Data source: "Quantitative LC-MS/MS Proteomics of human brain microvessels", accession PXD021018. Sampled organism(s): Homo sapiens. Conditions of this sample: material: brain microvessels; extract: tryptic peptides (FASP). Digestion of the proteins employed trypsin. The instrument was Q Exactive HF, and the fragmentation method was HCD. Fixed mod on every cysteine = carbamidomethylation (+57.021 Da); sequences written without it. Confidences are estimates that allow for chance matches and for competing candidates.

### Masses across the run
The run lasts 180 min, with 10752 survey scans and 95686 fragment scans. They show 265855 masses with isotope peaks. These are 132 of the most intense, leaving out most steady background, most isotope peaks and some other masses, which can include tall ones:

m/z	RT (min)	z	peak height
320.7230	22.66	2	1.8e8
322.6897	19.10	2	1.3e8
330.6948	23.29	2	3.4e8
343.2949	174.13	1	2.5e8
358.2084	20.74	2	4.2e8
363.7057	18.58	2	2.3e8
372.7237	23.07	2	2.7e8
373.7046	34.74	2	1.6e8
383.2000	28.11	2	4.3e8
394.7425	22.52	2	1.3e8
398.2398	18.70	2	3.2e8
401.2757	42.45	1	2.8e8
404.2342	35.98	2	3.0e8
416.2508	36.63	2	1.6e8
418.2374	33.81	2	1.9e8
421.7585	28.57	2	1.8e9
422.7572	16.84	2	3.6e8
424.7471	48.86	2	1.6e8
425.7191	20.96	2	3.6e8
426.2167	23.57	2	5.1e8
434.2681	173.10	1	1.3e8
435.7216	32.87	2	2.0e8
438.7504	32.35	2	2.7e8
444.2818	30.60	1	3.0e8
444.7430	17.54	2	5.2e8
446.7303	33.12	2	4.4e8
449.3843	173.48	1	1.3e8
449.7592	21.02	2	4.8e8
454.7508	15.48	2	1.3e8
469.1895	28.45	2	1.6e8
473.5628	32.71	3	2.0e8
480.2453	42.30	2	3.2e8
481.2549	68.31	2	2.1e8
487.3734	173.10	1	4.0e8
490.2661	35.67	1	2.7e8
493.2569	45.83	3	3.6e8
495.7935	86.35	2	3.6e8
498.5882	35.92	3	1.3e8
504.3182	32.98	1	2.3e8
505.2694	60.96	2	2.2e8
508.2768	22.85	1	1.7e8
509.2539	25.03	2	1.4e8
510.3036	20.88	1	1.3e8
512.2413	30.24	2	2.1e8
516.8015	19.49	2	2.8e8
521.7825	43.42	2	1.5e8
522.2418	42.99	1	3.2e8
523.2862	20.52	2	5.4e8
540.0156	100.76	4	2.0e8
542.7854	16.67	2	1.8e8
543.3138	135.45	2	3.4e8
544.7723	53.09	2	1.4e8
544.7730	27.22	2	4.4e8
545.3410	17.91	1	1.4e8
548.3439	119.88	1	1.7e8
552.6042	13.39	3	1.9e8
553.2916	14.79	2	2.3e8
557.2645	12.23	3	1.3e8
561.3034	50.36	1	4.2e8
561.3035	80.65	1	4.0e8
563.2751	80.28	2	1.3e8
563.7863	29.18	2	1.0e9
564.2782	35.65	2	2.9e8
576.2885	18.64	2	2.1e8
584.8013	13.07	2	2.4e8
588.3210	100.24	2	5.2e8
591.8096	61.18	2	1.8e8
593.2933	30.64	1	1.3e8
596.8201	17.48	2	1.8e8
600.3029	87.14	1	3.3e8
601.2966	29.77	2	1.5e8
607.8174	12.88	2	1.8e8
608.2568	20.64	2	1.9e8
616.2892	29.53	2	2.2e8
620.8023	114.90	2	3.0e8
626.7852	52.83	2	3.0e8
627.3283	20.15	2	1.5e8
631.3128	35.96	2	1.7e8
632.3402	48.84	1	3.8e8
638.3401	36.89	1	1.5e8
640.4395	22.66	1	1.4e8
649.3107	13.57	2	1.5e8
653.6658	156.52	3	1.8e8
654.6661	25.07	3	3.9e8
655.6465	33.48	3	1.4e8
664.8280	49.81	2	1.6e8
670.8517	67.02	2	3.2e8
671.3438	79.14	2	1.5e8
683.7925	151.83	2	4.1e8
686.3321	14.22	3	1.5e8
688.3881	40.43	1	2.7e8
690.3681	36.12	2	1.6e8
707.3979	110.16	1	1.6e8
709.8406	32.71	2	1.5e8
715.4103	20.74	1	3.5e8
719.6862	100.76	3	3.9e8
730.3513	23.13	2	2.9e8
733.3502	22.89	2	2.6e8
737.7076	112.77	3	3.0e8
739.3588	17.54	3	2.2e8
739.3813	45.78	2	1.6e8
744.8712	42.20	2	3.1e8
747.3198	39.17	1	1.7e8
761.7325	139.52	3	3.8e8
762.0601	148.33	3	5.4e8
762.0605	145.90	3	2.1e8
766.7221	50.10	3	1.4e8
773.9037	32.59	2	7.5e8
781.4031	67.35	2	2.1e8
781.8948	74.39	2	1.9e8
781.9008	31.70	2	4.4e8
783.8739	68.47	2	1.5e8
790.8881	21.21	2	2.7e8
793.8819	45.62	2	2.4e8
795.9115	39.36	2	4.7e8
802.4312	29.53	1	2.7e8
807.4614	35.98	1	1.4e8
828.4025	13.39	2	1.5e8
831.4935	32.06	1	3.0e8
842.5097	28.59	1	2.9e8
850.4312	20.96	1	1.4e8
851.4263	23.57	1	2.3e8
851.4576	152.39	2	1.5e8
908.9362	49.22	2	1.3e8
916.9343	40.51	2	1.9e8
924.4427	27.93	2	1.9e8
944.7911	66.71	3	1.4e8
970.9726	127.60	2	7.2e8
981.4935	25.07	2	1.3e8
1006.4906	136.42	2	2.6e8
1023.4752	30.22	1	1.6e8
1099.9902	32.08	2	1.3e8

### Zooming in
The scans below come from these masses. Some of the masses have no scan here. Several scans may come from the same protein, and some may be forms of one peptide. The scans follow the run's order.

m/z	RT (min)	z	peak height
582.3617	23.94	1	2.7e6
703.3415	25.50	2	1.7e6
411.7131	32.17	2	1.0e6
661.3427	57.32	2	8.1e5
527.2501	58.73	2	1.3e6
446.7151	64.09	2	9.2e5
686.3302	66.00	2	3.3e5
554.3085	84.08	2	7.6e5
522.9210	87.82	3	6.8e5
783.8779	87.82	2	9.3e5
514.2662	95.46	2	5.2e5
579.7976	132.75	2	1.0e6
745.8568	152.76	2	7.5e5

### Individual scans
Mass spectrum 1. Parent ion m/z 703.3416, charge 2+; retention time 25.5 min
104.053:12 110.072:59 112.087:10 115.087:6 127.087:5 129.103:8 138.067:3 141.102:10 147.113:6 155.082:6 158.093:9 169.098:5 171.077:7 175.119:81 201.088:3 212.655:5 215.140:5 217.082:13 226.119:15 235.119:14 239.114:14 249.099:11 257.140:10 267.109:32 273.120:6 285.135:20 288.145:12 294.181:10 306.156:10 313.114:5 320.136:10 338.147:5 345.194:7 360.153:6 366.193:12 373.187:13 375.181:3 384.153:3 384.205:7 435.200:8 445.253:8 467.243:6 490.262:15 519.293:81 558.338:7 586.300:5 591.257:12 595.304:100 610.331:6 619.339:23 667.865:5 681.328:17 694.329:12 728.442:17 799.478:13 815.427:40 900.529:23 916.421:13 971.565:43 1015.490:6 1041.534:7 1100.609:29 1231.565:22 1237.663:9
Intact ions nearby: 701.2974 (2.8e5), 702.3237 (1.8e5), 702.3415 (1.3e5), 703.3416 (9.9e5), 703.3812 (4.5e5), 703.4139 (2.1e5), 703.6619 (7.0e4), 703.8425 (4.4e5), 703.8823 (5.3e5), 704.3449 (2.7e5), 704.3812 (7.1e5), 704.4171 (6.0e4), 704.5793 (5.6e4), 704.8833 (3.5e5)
Rank 1: TDMSRPVELSDR, likely
Protein: T-complex protein 1 subunit delta (CCT4, P50991), if the peptide is right
Fragment matches: 595.304 y10^2+; 175.119 y1; 815.427 y7; 1231.565 b11; 490.262 y4; 217.082 b2; 916.421 b8; 104.053 imm M; 591.257 b5; 112.087 imm R-NH3; 158.093 y1-NH3; 1041.534 y9-NH3; 273.120 y2-NH3; 360.153 y3-NH3; 586.300 y10-H2O^2+; 375.181 MSR internal

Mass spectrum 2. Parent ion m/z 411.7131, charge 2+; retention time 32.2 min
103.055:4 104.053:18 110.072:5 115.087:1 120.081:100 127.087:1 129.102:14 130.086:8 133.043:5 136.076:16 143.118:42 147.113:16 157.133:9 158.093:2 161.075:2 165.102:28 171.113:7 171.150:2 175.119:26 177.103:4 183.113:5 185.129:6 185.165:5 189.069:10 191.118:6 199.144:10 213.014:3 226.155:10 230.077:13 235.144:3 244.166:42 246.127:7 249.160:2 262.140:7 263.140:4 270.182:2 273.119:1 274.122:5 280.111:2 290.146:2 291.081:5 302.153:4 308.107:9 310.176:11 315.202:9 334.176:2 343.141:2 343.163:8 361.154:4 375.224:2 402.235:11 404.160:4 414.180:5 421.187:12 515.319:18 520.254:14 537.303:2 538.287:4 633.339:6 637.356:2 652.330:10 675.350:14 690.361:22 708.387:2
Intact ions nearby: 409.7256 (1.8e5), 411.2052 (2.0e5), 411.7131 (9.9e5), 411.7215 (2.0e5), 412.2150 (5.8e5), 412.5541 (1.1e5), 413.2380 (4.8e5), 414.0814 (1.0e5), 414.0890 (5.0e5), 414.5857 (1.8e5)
Rank 1: FCLSAPK, near certain
Protein: T-complex protein 1 subunit delta (CCT4, P50991)
Fragment matches: 120.081 imm F; 244.166 y2; 515.319 y5; 147.113 y1; 129.102 y1-H2O; 675.350 y6; 421.187 b3; 402.235 y4; 226.155 y2-H2O; 315.202 y3; 308.107 b2; 130.086 y1-NH3; 133.043 imm C(cam); 361.154 CLS internal; 249.160 y5-H2O^2+; 343.141 CLS-H2O internal; 280.111 a2

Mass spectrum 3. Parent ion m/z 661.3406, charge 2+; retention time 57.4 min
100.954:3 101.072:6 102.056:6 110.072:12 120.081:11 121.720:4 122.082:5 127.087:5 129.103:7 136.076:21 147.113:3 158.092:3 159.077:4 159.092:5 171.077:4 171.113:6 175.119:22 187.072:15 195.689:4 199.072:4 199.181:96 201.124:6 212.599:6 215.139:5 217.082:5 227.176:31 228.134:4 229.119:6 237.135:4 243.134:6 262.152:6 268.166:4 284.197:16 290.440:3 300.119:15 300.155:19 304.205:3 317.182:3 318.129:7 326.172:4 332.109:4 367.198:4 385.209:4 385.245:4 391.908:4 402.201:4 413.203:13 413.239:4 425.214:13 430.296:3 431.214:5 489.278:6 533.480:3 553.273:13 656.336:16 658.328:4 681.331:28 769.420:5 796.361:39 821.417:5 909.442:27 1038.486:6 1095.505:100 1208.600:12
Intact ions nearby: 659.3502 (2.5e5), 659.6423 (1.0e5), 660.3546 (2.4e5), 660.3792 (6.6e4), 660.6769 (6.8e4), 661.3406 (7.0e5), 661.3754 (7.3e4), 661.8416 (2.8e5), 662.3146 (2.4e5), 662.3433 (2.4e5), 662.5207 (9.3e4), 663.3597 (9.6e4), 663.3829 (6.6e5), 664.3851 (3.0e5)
Rank 1: LLGEIDQQYSR, near certain
Protein: Signal transducer and activator of transcription 3 (STAT3, P40763)
Fragment matches: 1095.505 y9; 199.181 a2; 796.361 y6; 227.176 b2; 681.331 y5; 909.442 y7; 175.119 y1; 136.076 imm Y; 300.155 LGE internal; 284.197 b3; 187.072 GE internal; 553.273 y4; 425.214 y3; 1208.600 y10; 171.113 LG internal; 243.134 EI internal; 229.119 ID internal; 201.124 ID-CO internal; 262.152 y2; 101.072 imm Q; 102.056 imm E; 1038.486 y8; 215.139 EI-CO internal; 413.239 b4; 159.077 GE-CO internal; 385.245 a4; 158.092 y1-NH3

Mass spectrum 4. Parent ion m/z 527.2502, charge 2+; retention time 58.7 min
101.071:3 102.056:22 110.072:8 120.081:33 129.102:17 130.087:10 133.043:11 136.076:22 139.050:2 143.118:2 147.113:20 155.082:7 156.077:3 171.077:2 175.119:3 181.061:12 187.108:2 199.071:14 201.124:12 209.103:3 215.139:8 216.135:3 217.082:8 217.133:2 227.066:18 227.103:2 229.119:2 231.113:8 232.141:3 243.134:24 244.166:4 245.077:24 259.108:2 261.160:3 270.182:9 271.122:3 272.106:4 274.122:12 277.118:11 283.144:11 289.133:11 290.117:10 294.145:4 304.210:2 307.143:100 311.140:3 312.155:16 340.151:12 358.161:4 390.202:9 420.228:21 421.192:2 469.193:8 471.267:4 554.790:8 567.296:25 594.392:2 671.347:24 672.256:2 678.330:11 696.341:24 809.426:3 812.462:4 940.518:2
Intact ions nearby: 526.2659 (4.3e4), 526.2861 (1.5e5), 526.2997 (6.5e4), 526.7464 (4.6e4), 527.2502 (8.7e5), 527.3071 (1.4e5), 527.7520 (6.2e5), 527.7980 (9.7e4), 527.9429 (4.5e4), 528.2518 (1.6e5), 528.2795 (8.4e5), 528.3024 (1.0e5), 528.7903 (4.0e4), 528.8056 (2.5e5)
Rank 1: EDIEFICK, near certain
Protein: T-complex protein 1 subunit delta (CCT4, P50991)
Fragment matches: 307.143 y2; 120.081 imm F; 567.296 y4; 696.341 y5; 245.077 b2; 243.134 IE internal; 102.056 a1; 420.228 y3; 147.113 y1; 227.066 b2-H2O; 129.102 y1-H2O; 340.151 b3-H2O; 201.124 DI-CO internal; 274.122 IC internal; 133.043 imm C(cam); 678.330 y5-H2O; 277.118 EF internal; 289.133 y2-H2O; 130.087 y1-NH3; 290.117 y2-NH3; 390.202 IEF internal; 469.193 b4-H2O; 215.139 IE-CO internal; 217.082 a2; 358.161 b3; 261.160 FI internal; 809.426 y6; 421.192 FIC internal; 229.119 DI internal; 259.108 EF-H2O internal

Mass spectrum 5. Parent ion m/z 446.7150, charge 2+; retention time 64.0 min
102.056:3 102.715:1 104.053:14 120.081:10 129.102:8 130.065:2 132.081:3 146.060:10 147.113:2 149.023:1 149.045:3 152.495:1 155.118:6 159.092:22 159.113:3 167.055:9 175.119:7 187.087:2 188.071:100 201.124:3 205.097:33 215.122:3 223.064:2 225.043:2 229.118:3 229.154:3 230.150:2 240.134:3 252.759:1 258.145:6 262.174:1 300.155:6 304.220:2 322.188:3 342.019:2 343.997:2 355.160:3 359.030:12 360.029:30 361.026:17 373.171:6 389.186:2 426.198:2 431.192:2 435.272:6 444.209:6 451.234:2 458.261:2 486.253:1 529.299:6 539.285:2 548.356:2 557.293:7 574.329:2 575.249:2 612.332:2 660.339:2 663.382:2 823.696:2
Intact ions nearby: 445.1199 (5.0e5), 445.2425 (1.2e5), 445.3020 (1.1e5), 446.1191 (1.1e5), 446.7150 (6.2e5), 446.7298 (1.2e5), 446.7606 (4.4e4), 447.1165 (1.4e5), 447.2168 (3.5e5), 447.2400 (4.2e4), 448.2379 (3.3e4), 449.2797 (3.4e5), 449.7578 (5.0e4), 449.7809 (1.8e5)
Rank 1: KEDIAMW, near certain
Protein: Acetyl-CoA acetyltransferase, mitochondrial (ACAT1, P24752)
Fragment matches: 205.097 y1; 159.092 imm W; 104.053 imm M; 557.293 b5; 529.299 a5; 300.155 DIA internal; 258.145 b2; 373.171 b3; 102.056 imm E; 355.160 b3-H2O; 240.134 b2-H2O; 539.285 b5-H2O; 187.087 y1-H2O; 458.261 a4; 230.150 a2; 486.253 b4

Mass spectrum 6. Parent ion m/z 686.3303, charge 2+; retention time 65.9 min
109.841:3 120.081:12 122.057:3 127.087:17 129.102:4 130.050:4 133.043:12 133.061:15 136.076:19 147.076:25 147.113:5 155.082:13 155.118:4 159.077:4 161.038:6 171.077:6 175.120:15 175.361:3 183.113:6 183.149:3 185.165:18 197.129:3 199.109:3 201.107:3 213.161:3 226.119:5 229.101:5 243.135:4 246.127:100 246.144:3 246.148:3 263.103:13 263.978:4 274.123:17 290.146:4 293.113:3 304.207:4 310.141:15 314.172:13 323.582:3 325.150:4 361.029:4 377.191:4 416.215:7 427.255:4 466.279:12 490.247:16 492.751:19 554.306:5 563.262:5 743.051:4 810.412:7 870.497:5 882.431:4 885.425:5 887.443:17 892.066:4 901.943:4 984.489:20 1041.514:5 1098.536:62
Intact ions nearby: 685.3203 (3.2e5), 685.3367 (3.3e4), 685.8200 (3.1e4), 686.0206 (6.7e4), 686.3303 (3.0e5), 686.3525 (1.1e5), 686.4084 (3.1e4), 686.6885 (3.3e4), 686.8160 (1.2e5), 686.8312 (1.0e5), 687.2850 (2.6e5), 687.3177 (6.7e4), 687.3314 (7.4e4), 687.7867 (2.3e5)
Rank 1: CIGGPPNICLDR, near certain
Protein: Signal transducer and activator of transcription 3 (STAT3, P40763)
Fragment matches: 246.127 a2; 1098.536 y10; 984.489 y8; 492.751 y8^2+; 887.443 y7; 274.123 b2; 127.087 GP-CO internal; 175.120 y1; 155.082 GP internal; 133.043 a1; 563.262 y4; 1041.514 y9; 290.146 y2

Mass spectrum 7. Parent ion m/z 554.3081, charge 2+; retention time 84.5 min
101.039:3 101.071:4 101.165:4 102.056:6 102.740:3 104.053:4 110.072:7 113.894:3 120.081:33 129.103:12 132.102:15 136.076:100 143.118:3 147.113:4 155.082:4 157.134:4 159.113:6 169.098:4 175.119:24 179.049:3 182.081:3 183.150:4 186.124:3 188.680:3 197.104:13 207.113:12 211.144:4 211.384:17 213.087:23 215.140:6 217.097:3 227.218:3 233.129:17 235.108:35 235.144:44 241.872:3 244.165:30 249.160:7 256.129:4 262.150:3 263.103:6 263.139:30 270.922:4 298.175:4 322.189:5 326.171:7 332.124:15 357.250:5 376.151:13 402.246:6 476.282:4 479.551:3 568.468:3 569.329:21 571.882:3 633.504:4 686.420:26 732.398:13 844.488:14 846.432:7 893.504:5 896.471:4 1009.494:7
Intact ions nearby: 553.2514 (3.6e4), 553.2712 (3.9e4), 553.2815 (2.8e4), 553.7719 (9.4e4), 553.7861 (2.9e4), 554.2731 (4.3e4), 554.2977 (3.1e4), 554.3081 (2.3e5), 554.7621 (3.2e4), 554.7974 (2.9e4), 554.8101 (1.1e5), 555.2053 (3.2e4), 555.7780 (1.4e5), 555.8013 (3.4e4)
Rank 1: VYLYPDIPK, near certain
Protein: Signal transducer and activator of transcription 3 (STAT3, P40763)
Fragment matches: 136.076 imm Y; 235.144 a2; 244.165 y2; 263.139 b2; 569.329 y5; 376.151 YPD internal; 732.398 y6; 129.103 y1-H2O; 846.432 b7-H2O; 326.171 PDI internal; 357.250 y3; 147.113 y1

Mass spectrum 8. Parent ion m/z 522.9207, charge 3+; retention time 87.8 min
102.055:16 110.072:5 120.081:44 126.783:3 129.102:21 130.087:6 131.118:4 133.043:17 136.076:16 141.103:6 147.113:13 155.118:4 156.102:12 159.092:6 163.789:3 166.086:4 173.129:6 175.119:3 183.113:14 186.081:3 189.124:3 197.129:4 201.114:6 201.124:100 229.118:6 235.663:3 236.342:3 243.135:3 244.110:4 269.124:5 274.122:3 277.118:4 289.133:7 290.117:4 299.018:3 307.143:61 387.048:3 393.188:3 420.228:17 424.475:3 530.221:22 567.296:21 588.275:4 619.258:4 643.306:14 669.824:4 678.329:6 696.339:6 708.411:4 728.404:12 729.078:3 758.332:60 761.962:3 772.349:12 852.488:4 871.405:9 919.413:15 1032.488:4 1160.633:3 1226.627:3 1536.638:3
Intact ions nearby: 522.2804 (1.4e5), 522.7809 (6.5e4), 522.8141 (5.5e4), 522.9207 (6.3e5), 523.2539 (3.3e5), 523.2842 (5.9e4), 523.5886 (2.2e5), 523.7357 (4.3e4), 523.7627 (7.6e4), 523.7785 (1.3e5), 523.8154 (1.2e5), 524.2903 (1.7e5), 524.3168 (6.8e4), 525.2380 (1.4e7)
Relative to scan 4, the neutral mass is about 513.25 Da heavier. Recurring here: scan 4's y1, y2, y3, y4 and y5. Shifted by that mass: scan 4's b2 to 758.332 (b6 here).
Rank 1: DIEREDIEFICK, near certain
Protein: T-complex protein 1 subunit delta (CCT4, P50991)
Fragment matches: 201.124 a2; 307.143 y2; 758.332 b6; 120.081 imm F; 530.221 ERED internal; 129.102 y1-H2O; 567.296 y4; 420.228 y3; 133.043 imm C(cam); 102.055 imm E; 643.306 b5; 147.113 y1; 289.133 y2-H2O; 696.339 y5; 130.087 y1-NH3; 678.329 y5-H2O; 229.118 b2; 290.117 y2-NH3; 669.824 y10^2+; 277.118 EF internal; 274.122 IC internal; 243.135 IE internal

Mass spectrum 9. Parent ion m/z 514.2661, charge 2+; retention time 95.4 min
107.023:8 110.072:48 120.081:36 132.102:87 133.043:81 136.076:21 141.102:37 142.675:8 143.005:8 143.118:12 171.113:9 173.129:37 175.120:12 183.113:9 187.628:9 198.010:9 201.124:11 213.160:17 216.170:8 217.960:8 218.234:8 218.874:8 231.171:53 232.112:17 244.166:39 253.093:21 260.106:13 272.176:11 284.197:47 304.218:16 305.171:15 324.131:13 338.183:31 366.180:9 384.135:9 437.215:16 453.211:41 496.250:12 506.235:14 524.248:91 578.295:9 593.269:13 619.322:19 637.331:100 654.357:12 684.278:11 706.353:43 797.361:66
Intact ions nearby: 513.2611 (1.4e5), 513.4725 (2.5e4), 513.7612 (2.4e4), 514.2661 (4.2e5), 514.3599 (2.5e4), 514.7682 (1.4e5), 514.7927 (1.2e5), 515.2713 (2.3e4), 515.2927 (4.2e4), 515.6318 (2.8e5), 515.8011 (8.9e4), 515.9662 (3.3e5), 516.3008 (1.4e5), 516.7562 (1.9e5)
Rank 1: SLHDALCVI, long shot / SLHDALCVL, long shot / SIHDALCVI, long shot
I/L variants: identical fragment masses.
Protein: T-complex protein 1 subunit delta (CCT4, P50991) (or a close relative)
Fragment matches (first sequence): 637.331 b6; 524.248 b5; 132.102 y1; 133.043 imm C(cam); 797.361 b7; 231.171 y2; 110.072 imm H; 453.211 b4; 173.129 a2; 338.183 b3; 253.093 HD internal; 619.322 b6-H2O; 232.112 CV-CO internal; 213.160 y2-H2O; 437.215 LHDA internal; 506.235 b5-H2O; 324.131 HDA internal; 260.106 CV internal; 496.250 a5; 201.124 b2; 366.180 LHD internal; 183.113 b2-H2O

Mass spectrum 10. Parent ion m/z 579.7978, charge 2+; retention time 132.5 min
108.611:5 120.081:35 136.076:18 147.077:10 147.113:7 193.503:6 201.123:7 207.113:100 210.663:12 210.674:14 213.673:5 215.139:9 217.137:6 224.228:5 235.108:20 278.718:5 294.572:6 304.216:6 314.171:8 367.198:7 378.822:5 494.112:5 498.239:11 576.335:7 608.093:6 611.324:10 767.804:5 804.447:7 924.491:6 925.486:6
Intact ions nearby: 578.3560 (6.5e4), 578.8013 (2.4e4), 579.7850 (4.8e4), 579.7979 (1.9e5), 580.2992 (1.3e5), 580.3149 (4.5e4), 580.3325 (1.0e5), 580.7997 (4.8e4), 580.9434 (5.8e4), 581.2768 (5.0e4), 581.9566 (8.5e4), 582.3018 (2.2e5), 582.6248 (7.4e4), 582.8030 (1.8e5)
Rank 1: SFAEIIMGYK, near certain
Protein: Signal transducer and activator of transcription 3 (STAT3, P40763)
Fragment matches: 207.113 a2; 120.081 imm F; 235.108 b2; 136.076 imm Y; 498.239 y4; 611.324 y5; 314.171 AEI internal; 367.198 y3; 147.113 y1; 925.486 y8 M+1; 924.491 y8

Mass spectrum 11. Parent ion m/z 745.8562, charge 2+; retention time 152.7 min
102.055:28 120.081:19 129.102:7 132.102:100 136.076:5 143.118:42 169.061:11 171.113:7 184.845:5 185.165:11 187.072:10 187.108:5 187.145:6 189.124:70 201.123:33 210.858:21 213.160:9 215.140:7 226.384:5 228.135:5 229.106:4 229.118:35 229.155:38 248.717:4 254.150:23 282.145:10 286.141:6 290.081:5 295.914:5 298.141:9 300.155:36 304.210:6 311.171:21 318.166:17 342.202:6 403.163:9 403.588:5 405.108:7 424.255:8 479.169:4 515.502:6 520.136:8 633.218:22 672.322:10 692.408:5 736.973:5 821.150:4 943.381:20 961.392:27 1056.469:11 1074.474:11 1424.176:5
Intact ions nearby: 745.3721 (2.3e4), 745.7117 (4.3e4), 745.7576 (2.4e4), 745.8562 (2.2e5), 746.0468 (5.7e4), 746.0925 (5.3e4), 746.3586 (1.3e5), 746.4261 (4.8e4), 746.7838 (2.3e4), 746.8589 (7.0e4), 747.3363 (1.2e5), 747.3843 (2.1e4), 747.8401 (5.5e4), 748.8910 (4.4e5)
Rank 1: LGGTIDDCELVEGL, near certain
Protein: T-complex protein 1 subunit delta (CCT4, P50991)
Fragment matches: 132.102 y1; 189.124 y2; 143.118 a2; 300.155 y3-H2O; 229.118 ID internal; 201.123 ID-CO internal; 102.055 imm E; 961.392 b9; 311.171 b4-H2O; 943.381 b9-H2O; 318.166 y3; 169.061 EG-H2O internal; 185.165 LV-CO internal; 1074.474 b10; 1056.469 b10-H2O; 187.072 EG internal; 672.322 b7; 403.163 CEL internal; 213.160 LV internal; 424.255 b5-H2O; 520.136 DDCE internal; 405.108 DCE internal; 171.113 b2; 215.140 TI internal; 342.202 ELV internal; 286.141 VEG internal; 187.145 TI-CO internal; 228.135 b3; 290.081 CE internal

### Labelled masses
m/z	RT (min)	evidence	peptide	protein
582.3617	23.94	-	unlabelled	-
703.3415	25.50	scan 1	TDMSRPVELSDR (uncertain)	CCT4, if the peptide is right
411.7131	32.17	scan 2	FCLSAPK	CCT4
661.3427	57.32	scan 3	LLGEIDQQYSR	STAT3
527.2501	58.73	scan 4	EDIEFICK	CCT4
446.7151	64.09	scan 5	KEDIAMW	ACAT1
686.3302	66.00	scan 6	CIGGPPNICLDR	STAT3
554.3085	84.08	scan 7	VYLYPDIPK	STAT3
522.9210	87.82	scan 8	DIEREDIEFICK	CCT4
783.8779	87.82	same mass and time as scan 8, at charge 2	DIEREDIEFICK	CCT4
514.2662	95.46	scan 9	SLHDALCVI (I or L uncertain)	CCT4 (or a close relative)
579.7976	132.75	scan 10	SFAEIIMGYK	STAT3
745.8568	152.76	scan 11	LGGTIDDCELVEGL	CCT4

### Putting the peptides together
- Scans 2, 4, 8, 9 and 11: 5 peptides of T-complex protein 1 subunit delta (CCT4, P50991). These scans cover residues 214-227, 251-257, 327-338 and 404-412 of its 539 residues. 1 of the peptides could also come from a close relative. Scan 1 may belong here too.
- Scans 3, 6, 7 and 10: 4 peptides of Signal transducer and activator of transcription 3 (STAT3, P40763). These scans cover residues 60-70, 251-262, 649-658 and 671-679 of its 770 residues.